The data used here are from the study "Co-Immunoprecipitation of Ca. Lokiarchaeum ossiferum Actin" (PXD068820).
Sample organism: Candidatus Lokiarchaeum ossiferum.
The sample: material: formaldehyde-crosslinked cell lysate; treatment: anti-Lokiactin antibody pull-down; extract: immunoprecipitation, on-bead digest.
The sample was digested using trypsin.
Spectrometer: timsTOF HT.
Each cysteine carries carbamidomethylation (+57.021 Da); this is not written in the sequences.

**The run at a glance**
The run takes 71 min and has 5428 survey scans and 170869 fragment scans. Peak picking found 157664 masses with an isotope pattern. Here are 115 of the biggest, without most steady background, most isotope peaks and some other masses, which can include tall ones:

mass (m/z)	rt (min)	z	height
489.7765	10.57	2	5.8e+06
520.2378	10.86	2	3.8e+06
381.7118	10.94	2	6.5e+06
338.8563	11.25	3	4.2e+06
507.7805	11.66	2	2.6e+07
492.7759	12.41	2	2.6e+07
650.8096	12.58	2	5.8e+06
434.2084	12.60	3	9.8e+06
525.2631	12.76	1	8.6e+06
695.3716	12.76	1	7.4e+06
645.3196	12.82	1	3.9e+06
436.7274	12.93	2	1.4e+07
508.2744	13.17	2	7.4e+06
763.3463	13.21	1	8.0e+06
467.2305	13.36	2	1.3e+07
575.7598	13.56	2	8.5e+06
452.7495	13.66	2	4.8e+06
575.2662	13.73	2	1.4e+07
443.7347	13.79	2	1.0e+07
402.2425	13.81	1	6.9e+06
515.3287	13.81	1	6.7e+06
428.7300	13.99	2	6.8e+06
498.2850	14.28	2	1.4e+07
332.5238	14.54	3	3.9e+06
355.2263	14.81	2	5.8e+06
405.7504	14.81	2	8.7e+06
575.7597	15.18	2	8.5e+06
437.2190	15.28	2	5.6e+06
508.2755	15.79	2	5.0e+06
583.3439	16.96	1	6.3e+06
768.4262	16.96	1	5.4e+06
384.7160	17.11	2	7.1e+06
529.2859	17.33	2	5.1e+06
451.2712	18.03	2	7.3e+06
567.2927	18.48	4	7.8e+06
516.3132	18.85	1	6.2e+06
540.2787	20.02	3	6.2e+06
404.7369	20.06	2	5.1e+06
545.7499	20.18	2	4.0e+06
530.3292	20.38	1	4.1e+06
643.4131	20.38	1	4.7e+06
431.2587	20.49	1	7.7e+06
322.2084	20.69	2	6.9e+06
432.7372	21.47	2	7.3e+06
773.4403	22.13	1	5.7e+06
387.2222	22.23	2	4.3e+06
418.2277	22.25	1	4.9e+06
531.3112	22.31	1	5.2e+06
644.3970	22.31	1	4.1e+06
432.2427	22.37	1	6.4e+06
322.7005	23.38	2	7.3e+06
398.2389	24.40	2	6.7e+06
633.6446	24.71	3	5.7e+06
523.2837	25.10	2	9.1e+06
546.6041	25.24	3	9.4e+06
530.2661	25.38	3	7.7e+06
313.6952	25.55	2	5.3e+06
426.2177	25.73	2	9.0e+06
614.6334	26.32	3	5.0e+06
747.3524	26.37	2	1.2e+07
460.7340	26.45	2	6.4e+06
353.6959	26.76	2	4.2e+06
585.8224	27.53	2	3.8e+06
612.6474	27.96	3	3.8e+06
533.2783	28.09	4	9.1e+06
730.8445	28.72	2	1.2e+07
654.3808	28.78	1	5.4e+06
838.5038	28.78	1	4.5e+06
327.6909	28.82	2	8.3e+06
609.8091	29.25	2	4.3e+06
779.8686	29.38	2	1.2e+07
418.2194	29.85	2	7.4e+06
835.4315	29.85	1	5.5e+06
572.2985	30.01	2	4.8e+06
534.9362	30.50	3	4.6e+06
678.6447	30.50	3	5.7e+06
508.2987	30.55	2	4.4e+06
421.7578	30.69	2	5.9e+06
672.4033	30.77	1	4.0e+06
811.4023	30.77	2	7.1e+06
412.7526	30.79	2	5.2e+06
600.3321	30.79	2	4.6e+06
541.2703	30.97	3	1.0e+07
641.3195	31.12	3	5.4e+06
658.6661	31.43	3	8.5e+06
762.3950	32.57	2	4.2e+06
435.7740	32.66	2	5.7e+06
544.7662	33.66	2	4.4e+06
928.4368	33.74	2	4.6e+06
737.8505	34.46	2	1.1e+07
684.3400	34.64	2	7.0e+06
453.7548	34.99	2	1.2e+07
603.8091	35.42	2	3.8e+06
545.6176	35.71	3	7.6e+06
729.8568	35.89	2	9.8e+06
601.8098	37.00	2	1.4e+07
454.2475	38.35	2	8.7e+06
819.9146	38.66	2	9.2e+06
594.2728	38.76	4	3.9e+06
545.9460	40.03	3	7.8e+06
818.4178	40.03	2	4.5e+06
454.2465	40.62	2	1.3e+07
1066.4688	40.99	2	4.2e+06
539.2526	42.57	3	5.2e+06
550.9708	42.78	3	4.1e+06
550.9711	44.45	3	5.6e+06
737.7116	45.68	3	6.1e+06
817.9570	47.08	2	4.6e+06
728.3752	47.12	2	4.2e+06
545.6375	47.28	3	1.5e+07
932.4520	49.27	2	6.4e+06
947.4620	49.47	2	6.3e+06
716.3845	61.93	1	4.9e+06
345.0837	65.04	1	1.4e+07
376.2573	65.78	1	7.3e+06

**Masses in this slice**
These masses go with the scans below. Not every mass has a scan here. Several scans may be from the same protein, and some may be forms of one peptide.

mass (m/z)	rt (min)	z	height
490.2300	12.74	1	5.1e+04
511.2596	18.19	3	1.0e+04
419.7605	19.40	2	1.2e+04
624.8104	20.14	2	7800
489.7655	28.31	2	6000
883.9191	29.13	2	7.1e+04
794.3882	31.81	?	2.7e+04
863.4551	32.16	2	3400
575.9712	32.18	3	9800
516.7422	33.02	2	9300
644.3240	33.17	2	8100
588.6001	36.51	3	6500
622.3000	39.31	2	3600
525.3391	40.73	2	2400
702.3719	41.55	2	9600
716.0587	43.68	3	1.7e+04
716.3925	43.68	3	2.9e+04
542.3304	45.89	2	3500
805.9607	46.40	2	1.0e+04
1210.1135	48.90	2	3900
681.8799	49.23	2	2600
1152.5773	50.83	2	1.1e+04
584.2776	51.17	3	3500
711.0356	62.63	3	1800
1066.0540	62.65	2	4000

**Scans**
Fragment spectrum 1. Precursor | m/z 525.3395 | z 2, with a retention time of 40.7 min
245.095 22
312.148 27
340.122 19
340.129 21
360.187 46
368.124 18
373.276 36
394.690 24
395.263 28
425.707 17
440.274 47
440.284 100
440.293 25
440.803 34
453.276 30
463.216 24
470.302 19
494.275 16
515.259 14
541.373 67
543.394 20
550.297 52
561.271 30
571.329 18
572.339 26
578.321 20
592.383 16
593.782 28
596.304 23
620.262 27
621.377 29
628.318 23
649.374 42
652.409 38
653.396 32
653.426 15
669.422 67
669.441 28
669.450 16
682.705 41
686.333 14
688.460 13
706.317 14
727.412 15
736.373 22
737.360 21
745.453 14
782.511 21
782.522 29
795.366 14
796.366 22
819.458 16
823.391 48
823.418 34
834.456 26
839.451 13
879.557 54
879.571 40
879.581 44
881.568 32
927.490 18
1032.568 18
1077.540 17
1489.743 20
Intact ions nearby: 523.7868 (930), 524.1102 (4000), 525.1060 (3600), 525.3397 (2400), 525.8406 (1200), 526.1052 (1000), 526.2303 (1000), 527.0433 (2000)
Ion assignments:
373.276,y3 +IIK
541.373,y5 +PA
669.422,y6 +Q
782.511,y7 +L
879.571,y8 +P
440.284,y8++
652.409,y6-NH3
395.263,int. PAII
Rank 1: AVPLQPAIIK
Probability correct: 99%

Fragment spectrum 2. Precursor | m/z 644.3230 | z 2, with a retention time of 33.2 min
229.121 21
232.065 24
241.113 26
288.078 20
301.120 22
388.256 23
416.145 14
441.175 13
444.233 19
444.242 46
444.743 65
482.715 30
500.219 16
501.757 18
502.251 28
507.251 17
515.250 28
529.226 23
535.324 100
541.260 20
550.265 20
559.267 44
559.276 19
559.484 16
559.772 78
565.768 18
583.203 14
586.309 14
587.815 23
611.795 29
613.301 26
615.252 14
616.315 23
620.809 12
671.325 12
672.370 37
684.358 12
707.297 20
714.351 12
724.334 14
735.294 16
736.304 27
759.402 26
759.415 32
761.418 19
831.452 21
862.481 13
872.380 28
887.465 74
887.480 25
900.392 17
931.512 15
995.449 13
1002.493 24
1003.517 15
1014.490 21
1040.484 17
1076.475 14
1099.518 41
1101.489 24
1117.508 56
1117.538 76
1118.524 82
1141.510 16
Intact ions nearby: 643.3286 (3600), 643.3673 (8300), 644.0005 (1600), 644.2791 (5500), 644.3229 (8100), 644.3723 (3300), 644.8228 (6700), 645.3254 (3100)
Ion assignments:
388.256,y3 +LQK
535.324,y4 +F
672.370,y5 +H
759.415,y6 +S
887.480,y8 +GA
444.242,y8++
1002.493,y9 +D
501.757,y9++
1117.538,y10 +D
559.267,y10++
529.226,b6
900.392,b9 +SHF
1141.510,b11 +LQ
1099.518,y10-H2O
550.265,y10-H2O++
735.294,b8-H2O
995.449,b10-H2O
Rank 1: GIDDGASHFLQK
Probability correct: 99%

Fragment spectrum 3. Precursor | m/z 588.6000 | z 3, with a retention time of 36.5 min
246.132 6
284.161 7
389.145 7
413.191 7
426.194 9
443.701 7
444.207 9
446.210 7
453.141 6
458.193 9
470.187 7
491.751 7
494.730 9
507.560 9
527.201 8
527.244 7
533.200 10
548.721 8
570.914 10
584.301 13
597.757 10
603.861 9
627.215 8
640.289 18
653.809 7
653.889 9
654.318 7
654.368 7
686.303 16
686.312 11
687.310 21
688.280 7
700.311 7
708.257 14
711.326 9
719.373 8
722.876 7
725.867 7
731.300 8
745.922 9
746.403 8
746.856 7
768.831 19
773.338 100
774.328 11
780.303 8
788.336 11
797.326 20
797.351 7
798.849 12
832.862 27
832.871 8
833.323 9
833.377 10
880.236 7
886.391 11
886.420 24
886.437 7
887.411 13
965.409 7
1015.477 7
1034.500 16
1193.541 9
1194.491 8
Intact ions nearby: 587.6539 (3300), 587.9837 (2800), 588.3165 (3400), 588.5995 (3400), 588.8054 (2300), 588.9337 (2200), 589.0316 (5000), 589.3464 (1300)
Ion assignments:
686.303,y6
773.338,y7 +S
886.420,y8 +I
1193.541,y10 +CF
653.809,y11++ +L
711.326,y12++ +D
768.831,y13++ +D
797.351,y14++ +G
832.862,y15++ +A
458.193,b5
731.300,b7 +LC
1015.477,y9-H2O
788.336,y14-H2O++
Rank 1: VAGDDLCFISGCNHAK
Probability correct: 99%

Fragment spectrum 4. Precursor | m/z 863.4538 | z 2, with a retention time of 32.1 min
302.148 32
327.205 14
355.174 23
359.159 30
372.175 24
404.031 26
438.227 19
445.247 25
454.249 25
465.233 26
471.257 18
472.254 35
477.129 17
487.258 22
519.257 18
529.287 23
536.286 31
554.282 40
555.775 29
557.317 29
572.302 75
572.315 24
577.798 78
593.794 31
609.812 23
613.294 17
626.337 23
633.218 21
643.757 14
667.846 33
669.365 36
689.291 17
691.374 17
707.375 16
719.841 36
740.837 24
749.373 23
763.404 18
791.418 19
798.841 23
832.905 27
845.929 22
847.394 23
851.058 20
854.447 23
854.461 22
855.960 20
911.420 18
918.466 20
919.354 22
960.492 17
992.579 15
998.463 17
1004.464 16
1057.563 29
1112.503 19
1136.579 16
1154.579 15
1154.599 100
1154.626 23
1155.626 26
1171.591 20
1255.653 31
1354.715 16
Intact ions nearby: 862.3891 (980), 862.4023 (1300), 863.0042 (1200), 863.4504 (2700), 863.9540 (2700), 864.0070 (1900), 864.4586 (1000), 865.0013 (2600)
Ion assignments:
960.492,y9
1057.563,y10 +P
529.287,y10++
1154.599,y11 +P
577.798,y11++
1255.653,y12 +T
1354.715,y13 +V
471.257,b5
572.302,b6 +T
669.365,b7 +P
1136.579,y11-H2O
749.373,b8-NH3
854.447,precursor-H2O++
Rank 1: SVNAVTPPGMSVRPEGK
Probability correct: 90%

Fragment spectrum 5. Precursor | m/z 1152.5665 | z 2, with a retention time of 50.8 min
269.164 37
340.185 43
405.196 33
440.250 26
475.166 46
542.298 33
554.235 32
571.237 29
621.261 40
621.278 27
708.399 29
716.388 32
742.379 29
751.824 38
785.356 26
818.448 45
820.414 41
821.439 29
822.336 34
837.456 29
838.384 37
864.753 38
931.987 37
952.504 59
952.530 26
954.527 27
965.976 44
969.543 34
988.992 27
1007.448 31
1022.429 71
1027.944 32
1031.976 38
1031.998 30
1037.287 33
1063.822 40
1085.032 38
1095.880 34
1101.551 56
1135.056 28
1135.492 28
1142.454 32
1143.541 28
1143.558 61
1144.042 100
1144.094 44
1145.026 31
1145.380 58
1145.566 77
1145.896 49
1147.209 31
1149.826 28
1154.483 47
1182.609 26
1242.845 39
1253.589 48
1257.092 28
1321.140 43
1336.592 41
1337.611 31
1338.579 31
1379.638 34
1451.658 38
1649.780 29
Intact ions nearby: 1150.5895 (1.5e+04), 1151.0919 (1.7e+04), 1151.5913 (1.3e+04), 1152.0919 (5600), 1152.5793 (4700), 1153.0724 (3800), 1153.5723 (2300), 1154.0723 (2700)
Ion assignments:
405.196,y3 +EEK
621.278,y5 +SE
1022.429,y9
1135.492,y10 +I
1336.592,y12 +SN
1649.780,y15 +SII
1031.998,y19++
742.379,b7
837.456,b8-H2O
1143.558,precursor-H2O++
1144.042,precursor-NH3++
Rank 1: QIEIGNSIISNINSAESEEEK
Probability correct: 90%

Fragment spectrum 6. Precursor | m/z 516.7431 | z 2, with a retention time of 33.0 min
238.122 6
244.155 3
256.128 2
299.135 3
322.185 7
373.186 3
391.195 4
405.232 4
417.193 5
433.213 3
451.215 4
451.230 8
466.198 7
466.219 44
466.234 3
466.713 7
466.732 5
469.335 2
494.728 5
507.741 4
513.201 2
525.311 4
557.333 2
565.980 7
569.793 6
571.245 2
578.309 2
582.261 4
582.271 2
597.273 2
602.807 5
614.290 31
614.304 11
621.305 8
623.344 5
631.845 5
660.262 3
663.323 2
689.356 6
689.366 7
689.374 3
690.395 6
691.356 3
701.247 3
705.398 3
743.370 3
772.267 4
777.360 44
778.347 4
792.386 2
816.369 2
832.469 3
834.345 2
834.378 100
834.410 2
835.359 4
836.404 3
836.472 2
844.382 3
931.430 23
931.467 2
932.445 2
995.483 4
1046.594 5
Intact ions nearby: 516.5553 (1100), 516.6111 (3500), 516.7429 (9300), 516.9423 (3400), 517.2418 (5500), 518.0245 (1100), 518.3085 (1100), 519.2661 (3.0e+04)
Ion assignments:
322.185,y2 +FR
451.230,y3 +E
614.290,y4 +Y
777.360,y5 +Y
834.378,y6 +G
931.430,y7 +P
466.219,y7++
256.128,b3 +TPG
582.261,b5 +YY
433.213,y3-H2O
597.273,y4-NH3
299.135,y4-NH3++
816.369,y6-H2O
238.122,b3-H2O
507.741,precursor-H2O++
513.201,int. GYYE
Rank 1: TPGYYEFR
Probability correct: 99%

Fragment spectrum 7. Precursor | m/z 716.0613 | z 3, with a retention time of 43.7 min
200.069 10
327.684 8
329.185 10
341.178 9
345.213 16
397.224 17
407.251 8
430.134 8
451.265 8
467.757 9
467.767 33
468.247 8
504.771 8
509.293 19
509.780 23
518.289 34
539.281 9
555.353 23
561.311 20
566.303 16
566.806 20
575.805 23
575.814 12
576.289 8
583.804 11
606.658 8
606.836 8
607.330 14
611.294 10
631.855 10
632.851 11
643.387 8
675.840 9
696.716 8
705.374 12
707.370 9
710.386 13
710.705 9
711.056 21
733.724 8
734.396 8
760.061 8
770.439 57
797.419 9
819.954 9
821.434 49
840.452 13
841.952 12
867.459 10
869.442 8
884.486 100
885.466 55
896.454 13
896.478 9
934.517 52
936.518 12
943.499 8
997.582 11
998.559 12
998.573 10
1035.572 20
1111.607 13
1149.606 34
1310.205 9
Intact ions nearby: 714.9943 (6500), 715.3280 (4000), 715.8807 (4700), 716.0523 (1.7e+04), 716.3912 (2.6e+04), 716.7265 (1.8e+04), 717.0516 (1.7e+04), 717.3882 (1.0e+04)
Ion assignments:
345.213,y3 +TPK
555.353,y5 +PI
770.439,y8 +GAS
884.486,y9 +N
997.582,y10 +I
1111.607,y11 +N
606.836,y12++ +T
451.265,b4
611.294,b5 +C
821.434,b7 +PI
934.517,b8 +I
467.767,b8++
1035.572,b9 +T
518.289,b9++
1149.606,b10 +N
631.855,b11++ +I
867.459,y9-NH3
566.303,b10-H2O++
943.499,b18-NH3++
710.386,precursor-NH3+++
329.185,int. ITN
566.806,b10-H2O++ M+1
Rank 1: VLTHCPIITNINGASPITPK
Probability correct: 99%

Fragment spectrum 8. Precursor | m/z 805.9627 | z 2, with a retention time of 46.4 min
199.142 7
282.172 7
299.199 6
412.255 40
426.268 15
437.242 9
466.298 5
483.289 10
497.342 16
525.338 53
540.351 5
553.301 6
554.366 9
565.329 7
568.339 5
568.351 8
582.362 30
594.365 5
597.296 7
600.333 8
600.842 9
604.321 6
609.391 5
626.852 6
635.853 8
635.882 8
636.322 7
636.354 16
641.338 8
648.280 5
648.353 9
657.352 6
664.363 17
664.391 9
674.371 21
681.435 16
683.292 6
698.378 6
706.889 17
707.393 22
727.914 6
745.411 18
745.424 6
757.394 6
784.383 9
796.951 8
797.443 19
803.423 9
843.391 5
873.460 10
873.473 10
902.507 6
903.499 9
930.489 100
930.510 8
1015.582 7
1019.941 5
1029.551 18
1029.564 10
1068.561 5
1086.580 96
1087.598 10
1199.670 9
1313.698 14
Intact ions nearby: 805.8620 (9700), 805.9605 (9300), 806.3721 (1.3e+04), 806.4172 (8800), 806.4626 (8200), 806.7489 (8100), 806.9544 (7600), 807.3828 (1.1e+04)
Ion assignments:
674.371,y6
745.411,y7 +A
873.473,y8 +Q
437.242,y8++
930.489,y9 +G
1029.551,y10 +V
1086.580,y11 +G
1199.670,y12 +I
600.333,y12++
1313.698,y13 +N
657.352,y13++
706.889,y14++ +V
199.142,b2 +VV
412.255,b4 +VN
525.338,b5 +I
582.362,b6 +G
681.435,b7 +V
1068.561,y11-H2O
648.353,y13-H2O++
698.378,y14-NH3++
565.329,b6-NH3
664.391,b7-NH3
497.342,a5
554.366,a6
796.951,precursor-H2O++
797.443,precursor-NH3++
426.268,int. VVNI
707.393,y14++ M+1
Rank 1: VVVNIGVGQAGEELVK
Probability correct: 99%

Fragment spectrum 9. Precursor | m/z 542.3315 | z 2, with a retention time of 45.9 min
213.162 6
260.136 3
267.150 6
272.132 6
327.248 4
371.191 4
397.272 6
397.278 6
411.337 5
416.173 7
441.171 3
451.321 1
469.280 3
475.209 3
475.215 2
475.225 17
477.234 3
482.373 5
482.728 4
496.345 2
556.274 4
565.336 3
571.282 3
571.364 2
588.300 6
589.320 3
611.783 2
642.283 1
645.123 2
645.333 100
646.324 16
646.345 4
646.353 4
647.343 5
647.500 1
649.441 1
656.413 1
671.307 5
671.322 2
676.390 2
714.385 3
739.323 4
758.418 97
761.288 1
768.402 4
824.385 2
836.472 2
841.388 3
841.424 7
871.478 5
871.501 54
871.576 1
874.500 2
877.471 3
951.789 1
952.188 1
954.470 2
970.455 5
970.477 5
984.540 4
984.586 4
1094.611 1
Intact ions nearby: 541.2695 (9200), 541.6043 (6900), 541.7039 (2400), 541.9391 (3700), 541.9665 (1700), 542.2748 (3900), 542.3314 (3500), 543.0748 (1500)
Ion assignments:
475.225,y4
645.333,y6 +GI
758.418,y7 +L
871.501,y8 +I
984.586,y9 +L
213.162,b2 +VL
496.345,b5 +ILG
272.132,y2-NH3
571.282,y5-NH3
Rank 1: VLILGIGENR
Probability correct: 99%

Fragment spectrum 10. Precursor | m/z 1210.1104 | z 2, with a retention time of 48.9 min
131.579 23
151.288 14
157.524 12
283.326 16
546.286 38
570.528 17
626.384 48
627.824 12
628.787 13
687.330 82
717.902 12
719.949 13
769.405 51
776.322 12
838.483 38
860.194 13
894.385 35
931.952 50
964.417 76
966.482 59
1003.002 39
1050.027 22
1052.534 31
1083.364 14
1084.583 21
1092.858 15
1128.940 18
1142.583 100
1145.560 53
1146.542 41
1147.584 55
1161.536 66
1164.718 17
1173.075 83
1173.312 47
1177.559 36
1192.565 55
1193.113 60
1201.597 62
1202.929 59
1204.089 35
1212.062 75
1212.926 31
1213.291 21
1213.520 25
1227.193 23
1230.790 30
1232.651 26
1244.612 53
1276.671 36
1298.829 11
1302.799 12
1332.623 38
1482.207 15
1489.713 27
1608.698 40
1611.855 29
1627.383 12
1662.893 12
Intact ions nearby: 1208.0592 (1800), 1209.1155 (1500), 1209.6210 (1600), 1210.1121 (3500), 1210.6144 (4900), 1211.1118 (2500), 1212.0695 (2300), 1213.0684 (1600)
Ion assignments: -
Rank 1: unknown

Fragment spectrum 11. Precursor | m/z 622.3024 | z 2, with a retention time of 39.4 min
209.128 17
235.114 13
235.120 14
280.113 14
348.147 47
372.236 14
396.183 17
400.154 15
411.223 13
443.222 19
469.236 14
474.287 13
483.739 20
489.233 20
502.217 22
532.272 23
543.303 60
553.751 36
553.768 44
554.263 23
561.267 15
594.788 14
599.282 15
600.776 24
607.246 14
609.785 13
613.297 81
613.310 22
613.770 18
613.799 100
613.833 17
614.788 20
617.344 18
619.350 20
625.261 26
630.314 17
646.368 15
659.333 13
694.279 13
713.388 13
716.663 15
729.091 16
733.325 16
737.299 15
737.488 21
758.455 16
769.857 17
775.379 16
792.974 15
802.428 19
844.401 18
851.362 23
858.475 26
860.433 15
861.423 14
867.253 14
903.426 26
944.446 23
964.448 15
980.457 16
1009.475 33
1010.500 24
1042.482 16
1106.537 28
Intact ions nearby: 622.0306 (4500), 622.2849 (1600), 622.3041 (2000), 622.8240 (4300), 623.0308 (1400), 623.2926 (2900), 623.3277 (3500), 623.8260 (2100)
Ion assignments:
619.350,y5
1009.475,y8 +MQM
1106.537,y9 +P
553.768,y9++
235.120,b2 +HP
625.261,b5 +MQM
860.433,y7-H2O
861.423,y7-NH3
348.147,b3-H2O
607.246,b5-H2O
851.362,b7-H2O
964.448,b8-H2O
613.297,precursor-H2O++
613.799,precursor-NH3++
Rank 1: HPMQMPFIDK
Probability correct: 90%

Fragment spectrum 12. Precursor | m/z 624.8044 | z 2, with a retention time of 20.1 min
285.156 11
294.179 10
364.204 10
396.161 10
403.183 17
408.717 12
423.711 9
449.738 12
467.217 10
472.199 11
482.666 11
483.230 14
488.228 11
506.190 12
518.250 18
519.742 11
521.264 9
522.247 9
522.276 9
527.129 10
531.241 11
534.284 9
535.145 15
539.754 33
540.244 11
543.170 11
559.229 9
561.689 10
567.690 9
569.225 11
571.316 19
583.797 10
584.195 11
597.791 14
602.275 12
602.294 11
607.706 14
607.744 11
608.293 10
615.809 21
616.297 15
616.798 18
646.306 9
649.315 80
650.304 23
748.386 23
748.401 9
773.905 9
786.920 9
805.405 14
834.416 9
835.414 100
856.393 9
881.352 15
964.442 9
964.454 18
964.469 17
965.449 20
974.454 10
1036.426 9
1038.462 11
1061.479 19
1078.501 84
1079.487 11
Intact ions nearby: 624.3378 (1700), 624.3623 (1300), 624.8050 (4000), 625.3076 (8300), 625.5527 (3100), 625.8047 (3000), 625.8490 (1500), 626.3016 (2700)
Ion assignments:
534.284,y5
649.315,y6 +D
748.386,y7 +V
835.414,y8 +S
964.454,y9 +E
1078.501,y10 +N
539.754,y10++
285.156,b3 +GIN
1061.479,y10-NH3
531.241,y10-NH3++
615.809,precursor-H2O++
616.297,precursor-NH3++
616.798,precursor-NH3++ M+1
965.449,y9 M+1
Rank 1: GINESVDQTSAK
Probability correct: 99%

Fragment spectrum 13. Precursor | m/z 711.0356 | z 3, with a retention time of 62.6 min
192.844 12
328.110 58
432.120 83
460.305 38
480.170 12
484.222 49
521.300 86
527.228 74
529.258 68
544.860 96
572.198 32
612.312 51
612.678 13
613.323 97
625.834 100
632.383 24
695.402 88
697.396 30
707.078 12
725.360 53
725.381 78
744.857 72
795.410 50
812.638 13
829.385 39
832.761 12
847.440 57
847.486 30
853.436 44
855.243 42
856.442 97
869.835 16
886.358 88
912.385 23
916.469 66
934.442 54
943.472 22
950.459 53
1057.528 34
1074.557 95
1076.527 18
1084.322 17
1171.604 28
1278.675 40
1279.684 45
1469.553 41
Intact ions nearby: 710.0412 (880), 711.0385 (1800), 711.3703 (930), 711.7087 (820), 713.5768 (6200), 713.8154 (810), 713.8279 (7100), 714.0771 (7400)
Ion assignments:
460.305,y4
1074.557,y9
1278.675,y11 +GF
916.469,y16++
725.381,b7
853.436,b8 +Q
1057.528,b10 +GF
943.472,y8-H2O
1279.684,y11 M+1
Rank 1: IADPSQIQGFLDQEESILK
Probability correct: 90%

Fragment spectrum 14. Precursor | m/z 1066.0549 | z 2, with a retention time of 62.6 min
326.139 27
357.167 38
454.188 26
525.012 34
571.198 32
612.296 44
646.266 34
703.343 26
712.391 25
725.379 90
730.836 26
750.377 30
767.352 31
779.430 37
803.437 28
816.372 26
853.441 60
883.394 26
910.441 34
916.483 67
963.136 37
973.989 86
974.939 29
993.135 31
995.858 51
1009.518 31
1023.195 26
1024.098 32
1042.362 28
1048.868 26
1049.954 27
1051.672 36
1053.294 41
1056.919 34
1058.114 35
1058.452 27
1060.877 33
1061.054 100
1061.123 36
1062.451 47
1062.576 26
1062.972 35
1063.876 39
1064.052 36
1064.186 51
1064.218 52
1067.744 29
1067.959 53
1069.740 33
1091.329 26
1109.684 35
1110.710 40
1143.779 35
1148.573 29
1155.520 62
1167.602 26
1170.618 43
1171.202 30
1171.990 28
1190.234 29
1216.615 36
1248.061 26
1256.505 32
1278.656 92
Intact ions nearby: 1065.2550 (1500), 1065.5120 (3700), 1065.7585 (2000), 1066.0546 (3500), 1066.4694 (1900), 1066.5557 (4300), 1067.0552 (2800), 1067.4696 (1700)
Same neutral mass as scan 13, at another charge and at about the same time. Recurring here: that scan's b7, b8, y11 and y16++.
Ion assignments:
1278.656,y11
916.483,y16++
973.989,y17++ +D
1009.518,y18++ +A
612.296,b6
725.379,b7 +I
853.441,b8 +Q
1170.618,b11 +GFL
Rank 1: IADPSQIQGFLDQEESILK
Probability correct: 90%

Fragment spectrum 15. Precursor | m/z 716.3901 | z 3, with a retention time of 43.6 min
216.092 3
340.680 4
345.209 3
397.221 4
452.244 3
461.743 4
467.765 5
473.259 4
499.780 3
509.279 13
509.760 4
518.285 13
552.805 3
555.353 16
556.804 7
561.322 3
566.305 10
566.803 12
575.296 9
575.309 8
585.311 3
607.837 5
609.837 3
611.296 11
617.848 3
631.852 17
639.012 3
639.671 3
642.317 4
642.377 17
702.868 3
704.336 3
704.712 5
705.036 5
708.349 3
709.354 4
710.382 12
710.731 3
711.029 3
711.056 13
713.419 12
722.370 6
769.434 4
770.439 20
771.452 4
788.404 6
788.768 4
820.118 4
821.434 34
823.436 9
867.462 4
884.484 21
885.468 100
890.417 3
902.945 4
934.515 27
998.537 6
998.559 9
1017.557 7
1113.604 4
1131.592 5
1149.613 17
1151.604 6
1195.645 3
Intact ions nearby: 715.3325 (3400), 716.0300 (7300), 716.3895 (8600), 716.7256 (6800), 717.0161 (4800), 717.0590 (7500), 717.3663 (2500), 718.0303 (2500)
Against scan 7, this peptide measures about 0.99 Da heavier. The peaks in common include that scan's b8, b8++, b9++, b10, b11++, y3, y5 and y8. Moved by the same mass: scan 7's y9 to 885.468, y10 to 998.559.
Ion assignments:
345.209,y3 +TPK
555.353,y5 +PI
642.377,y6 +S
713.419,y7 +A
770.439,y8 +G
885.468,y9 +N(+0.98)
998.559,y10 +I
499.780,y10++
556.804,y11++ +N
611.296,b5
708.349,b6 +P
821.434,b7 +I
934.515,b8 +I
467.765,b8++
518.285,b9++ +T
1149.613,b10 +N
575.309,b10++
631.852,b11++ +I
867.462,y9-H2O
1195.645,y12-H2O
1017.557,b9-H2O
509.279,b9-H2O++
1131.592,b10-H2O
566.305,b10-H2O++
566.803,b10-NH3++
709.354,b13-NH3++
788.404,b15-NH3++
710.382,precursor-H2O+++
Rank 1: VLTHCPIITNIN(+0.98)GASPITPK
Probability correct: 99%

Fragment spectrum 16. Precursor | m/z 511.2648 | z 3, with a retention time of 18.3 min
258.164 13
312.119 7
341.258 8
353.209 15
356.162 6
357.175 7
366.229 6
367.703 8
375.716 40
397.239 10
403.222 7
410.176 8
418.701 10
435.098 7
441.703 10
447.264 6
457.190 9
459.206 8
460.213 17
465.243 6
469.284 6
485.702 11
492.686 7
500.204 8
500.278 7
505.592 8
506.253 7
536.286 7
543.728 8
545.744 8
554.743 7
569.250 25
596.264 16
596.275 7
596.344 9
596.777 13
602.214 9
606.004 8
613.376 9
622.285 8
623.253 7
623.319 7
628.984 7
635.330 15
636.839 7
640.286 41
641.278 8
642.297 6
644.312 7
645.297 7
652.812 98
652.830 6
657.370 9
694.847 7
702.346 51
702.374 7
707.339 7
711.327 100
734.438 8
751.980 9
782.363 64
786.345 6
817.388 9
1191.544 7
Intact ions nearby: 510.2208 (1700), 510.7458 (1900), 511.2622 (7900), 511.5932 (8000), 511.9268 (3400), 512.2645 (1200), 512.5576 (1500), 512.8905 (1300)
Ion assignments:
569.250,y4
640.286,y5 +A
711.327,y6 +A
356.162,y6++
782.363,y7 +A
460.213,y8++ +H
545.744,y10++ +GN
1191.544,y11 +T
596.275,y11++
652.812,y12++ +I
702.346,y13++ +V
341.258,b3 +KVI
613.376,b6 +TGN
375.716,b7++ +H
623.253,y5-NH3
596.344,b6-NH3
505.592,precursor-NH3+++
410.176,int. TGNH
Rank 1: KVITGNHAAAYACR
Probability correct: 99%

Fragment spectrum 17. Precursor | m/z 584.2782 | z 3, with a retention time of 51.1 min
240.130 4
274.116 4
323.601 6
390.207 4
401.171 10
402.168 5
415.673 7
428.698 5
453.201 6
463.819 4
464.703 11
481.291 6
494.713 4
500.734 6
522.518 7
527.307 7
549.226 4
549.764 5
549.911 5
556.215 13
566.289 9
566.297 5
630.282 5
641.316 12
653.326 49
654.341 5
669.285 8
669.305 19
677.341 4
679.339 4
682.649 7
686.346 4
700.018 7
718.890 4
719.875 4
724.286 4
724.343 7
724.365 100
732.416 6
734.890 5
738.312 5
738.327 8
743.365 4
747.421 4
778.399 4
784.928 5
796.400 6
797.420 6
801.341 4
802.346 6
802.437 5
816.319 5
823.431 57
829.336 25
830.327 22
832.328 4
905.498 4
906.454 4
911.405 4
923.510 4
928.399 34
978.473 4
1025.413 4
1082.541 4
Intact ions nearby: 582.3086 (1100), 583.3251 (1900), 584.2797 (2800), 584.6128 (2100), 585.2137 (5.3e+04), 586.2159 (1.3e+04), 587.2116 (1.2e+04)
Ion assignments:
453.201,y3 +YDR
566.297,y4 +I
653.326,y5 +S
724.365,y6 +A
823.431,y7 +V
1082.541,y9 +CV
556.215,b5
669.305,b6 +L
829.336,b7 +C
928.399,b8 +V
464.703,b8++
549.764,b10++ +VA
801.341,a7
Rank 1: TMHDALCVVASIYDR
Probability correct: 99%

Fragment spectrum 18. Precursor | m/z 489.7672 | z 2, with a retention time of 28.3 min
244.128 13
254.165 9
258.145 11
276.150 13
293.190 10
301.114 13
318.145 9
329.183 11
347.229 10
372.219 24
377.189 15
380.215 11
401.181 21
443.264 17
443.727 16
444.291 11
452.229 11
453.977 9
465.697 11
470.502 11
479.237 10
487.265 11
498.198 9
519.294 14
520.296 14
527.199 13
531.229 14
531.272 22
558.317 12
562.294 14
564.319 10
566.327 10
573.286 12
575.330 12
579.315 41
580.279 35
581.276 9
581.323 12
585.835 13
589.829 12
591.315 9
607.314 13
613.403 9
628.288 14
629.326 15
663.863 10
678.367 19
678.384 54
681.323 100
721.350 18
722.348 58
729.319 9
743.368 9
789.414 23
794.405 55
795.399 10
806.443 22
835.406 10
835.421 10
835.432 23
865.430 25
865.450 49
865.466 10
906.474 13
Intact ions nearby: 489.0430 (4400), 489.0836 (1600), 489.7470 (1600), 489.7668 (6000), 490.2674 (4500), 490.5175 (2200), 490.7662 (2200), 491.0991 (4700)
Ion assignments:
479.237,y4
580.279,y5 +T
681.323,y6 +T
794.405,y7 +I
865.450,y8 +A
Rank 1: IAITTMNSK
Probability correct: 98%

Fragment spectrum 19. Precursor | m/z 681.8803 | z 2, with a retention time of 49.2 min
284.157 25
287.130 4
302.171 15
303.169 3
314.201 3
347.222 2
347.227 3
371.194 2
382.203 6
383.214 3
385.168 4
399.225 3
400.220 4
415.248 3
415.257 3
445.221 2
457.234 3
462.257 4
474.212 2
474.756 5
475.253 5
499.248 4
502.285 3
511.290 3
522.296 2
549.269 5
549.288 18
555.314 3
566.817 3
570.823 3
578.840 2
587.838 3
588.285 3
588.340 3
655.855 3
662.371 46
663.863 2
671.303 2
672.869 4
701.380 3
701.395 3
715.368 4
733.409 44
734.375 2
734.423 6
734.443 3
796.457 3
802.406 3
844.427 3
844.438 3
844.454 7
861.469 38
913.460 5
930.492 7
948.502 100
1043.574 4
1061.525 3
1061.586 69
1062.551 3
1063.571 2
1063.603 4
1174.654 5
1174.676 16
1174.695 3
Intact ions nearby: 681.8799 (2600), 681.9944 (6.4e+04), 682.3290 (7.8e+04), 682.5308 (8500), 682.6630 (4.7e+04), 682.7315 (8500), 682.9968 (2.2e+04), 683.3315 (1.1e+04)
Ion assignments:
347.227,y3 +SIK
462.257,y4 +D
549.288,y5 +S
662.371,y6 +L
733.409,y7 +A
861.469,y8 +Q
948.502,y9 +S
474.756,y9++
1061.586,y10 +L
1174.676,y11 +I
587.838,y11++
302.171,b3 +STI
415.257,b4 +L
502.285,b5 +S
701.380,b7 +QA
844.438,y8-NH3
930.492,y9-H2O
1043.574,y10-H2O
522.296,y10-H2O++
578.840,y11-H2O++
284.157,b3-H2O
796.457,b8-H2O
672.869,precursor-H2O++
400.220,int. LSQA
475.253,y9++ M+1
588.340,y11++ M+1
Rank 1: STILSQALSDSIK
Probability correct: 99%

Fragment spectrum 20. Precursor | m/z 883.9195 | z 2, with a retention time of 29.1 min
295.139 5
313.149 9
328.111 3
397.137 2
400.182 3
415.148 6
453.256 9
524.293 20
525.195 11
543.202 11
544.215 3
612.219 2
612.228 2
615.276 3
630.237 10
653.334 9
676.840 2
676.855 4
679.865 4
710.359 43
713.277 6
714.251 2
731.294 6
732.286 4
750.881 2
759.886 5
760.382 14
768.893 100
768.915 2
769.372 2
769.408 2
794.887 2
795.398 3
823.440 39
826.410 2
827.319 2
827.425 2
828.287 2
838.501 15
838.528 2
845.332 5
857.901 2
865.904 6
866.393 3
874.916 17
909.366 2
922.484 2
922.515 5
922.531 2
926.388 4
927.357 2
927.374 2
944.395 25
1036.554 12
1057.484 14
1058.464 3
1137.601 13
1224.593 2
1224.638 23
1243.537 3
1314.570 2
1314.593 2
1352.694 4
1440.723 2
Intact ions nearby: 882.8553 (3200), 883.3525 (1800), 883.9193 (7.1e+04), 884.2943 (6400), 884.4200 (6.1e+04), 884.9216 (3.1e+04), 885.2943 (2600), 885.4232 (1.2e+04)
Relative to scan 17, the neutral mass is about 16.01 Da heavier. Recurring here: scan 17's y5 and y7. Moved by the same mass: scan 17's b7 to 845.332, b8 to 944.395.
Ion assignments:
653.334,y5
823.440,y7 +VA
922.484,y8 +V
759.886,y13++
845.332,b7
944.395,b8 +V
1314.593,b12
750.881,y13-H2O++
827.319,b7-H2O
926.388,b8-H2O
874.916,precursor-H2O++
Rank 1: TM(+15.99)HDALCVVASIYDR
Probability correct: 90%

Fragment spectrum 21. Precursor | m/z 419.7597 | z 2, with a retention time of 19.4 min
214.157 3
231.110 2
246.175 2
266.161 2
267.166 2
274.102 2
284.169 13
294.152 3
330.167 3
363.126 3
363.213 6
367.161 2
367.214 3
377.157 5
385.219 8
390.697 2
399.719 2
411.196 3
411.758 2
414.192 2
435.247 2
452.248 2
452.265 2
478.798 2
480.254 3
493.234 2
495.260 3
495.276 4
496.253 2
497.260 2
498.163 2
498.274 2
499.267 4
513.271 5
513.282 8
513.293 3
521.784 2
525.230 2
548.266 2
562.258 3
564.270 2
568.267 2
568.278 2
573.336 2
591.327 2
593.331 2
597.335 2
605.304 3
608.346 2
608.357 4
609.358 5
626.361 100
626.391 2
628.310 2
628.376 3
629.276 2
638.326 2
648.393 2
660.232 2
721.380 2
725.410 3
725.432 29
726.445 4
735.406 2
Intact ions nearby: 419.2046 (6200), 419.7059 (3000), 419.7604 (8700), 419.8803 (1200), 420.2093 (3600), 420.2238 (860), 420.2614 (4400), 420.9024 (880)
Ion assignments:
284.169,y2 +HK
385.219,y3 +T
513.282,y4 +Q
626.361,y5 +L
725.432,y6 +V
363.213,y6++
266.161,y2-H2O
367.214,y3-H2O
495.260,y4-H2O
496.253,y4-NH3
608.357,y5-H2O
480.254,int. LQTH
Rank 1: LVLQTHK
Probability correct: 99%

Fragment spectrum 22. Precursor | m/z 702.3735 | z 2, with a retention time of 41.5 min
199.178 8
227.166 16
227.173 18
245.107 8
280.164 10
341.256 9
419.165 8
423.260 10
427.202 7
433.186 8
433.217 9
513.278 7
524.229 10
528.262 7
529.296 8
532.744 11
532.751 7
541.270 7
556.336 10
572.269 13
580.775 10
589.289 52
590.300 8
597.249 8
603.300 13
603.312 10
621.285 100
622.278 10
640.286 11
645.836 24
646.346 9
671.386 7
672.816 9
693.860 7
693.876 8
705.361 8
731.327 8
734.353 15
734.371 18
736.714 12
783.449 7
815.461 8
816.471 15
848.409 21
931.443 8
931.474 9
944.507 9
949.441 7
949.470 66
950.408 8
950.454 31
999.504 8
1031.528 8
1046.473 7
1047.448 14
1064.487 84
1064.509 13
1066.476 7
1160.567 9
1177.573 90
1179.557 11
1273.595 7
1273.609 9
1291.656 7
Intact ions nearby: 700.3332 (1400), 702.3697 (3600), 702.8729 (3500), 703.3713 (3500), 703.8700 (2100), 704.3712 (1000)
Ion assignments:
621.285,y5
734.371,y6 +L
848.409,y7 +N
949.470,y8 +T
1064.487,y9 +D
532.744,y9++
1177.573,y10 +L
589.289,y10++
645.836,y11++ +L
227.173,b2 +IL
556.336,b5 +LDT
783.449,b7 +NL
931.443,y8-H2O
1046.473,y9-H2O
1047.448,y9-NH3
524.229,y9-NH3++
580.775,y10-NH3++
1273.609,y11-NH3
199.178,a2
693.860,precursor-NH3++
Rank 1: ILLDTNLTSEER
Probability correct: 99%

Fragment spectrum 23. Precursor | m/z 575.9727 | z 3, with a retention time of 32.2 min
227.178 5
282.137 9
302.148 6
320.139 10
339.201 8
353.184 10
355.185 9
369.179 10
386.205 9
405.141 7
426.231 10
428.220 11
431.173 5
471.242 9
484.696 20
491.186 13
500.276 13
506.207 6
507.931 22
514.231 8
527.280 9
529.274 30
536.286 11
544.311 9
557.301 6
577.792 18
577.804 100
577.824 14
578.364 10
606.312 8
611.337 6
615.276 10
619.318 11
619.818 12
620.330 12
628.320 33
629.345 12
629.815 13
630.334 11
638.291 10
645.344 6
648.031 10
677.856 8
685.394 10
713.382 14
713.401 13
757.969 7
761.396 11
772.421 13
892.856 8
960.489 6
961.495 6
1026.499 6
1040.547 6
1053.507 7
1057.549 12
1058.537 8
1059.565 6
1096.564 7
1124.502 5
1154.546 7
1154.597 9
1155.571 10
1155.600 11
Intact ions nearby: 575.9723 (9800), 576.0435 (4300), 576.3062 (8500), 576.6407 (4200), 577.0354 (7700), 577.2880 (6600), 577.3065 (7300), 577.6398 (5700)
Same neutral mass as scan 4, in a different charge state and at about the same time. Recurring here: scan 4's y9, y10, y10++, y11 and y11++.
Ion assignments:
685.394,y6
772.421,y7 +S
960.489,y9 +GM
1057.549,y10 +P
529.274,y10++
1154.597,y11 +P
577.804,y11++
628.320,y12++ +T
677.856,y13++ +V
713.382,y14++ +A
619.318,y12-H2O++
619.818,y12-NH3++
761.396,y15-H2O++
961.495,y9 M+1
1155.600,y11 M+1
Rank 1: SVNAVTPPGMSVRPEGK
Probability correct: 99%

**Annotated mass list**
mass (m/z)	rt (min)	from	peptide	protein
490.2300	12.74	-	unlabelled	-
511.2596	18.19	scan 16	KVITGNHAAAYACR	Ketoisovalerate oxidoreductase subunit VorA (A0ABY6HU73)
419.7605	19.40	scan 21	LVLQTHK	Ferredoxin--NADP reductase (A0ABY6HYA4)
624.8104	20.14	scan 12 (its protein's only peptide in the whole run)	GINESVDQTSAK	dnaG (rests on one peptide)
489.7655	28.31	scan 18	IAITTMNSK	Thermosome subunit alpha (A0ABY6HW68)
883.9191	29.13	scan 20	TM(+15.99)HDALCVVASIYDR	Thermosome subunit alpha (A0ABY6HW68)
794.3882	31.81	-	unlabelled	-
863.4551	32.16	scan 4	SVNAVTPPGMSVRPEGK	Ketoisovalerate oxidoreductase subunit VorA (A0ABY6HU73)
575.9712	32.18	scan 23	SVNAVTPPGMSVRPEGK	Ketoisovalerate oxidoreductase subunit VorA (A0ABY6HU73)
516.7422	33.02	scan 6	TPGYYEFR	Ketoisovalerate oxidoreductase subunit VorA (A0ABY6HU73)
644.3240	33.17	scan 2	GIDDGASHFLQK	Thermosome subunit alpha (A0ABY6HW68)
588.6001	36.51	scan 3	VAGDDLCFISGCNHAK	Thermosome subunit alpha (A0ABY6HW68)
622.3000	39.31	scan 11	HPMQMPFIDK	50S ribosomal protein L5 (A0ABY6HV33)
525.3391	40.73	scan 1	AVPLQPAIIK	4Fe-4S ferredoxin-type domain-containing protein (A0ABY6HV20)
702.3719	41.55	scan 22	ILLDTNLTSEER	Helicase ATP-binding domain-containing protein (A0ABY6HQD2)
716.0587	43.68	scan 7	VLTHCPIITNINGASPITPK	OsmC family peroxiredoxin (A0ABY6HMS8)
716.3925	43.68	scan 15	VLTHCPIITNIN(+0.98)GASPITPK	OsmC family peroxiredoxin (A0ABY6HMS8)
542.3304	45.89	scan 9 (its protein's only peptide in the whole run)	VLILGIGENR	Hydrogenase maturation protease (A0ABY6HP97) (rests on one peptide)
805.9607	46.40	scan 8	VVVNIGVGQAGEELVK	50S ribosomal protein L5 (A0ABY6HV33)
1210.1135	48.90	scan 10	unlabelled	-
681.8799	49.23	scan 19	STILSQALSDSIK	BAR domain-containing protein (A0ABY6HQ20)
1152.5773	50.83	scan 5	QIEIGNSIISNINSAESEEEK	Helicase ATP-binding domain-containing protein (A0ABY6HQD2)
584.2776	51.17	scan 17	TMHDALCVVASIYDR	Thermosome subunit alpha (A0ABY6HW68)
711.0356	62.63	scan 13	IADPSQIQGFLDQEESILK	Thermosome subunit alpha (A0ABY6HW68)
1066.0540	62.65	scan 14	IADPSQIQGFLDQEESILK	Thermosome subunit alpha (A0ABY6HW68)

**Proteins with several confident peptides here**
- Scans 2, 3, 13, 14, 17, 18 and 20: 5 peptides of Thermosome subunit alpha (NEF87_004053, A0ABY6HW68). These scans cover residues 156-164, 256-274, 293-304, 352-367 and 387-401 of its 545 residues.
- Scans 4, 6, 16 and 23: 3 peptides of Ketoisovalerate oxidoreductase subunit VorA (NEF87_002289, A0ABY6HU73). These scans cover residues 5-18 and 209-233 of its 417 residues.
- Scans 5 and 22: 2 peptides of Helicase ATP-binding domain-containing protein (NEF87_001046, A0ABY6HQD2). These scans cover residues 506-526 and 594-605 of its 849 residues.
- Scans 8 and 11: 2 peptides of 50S ribosomal protein L5 (NEF87_003555, A0ABY6HV33). These scans cover residues 15-40 of its 189 residues.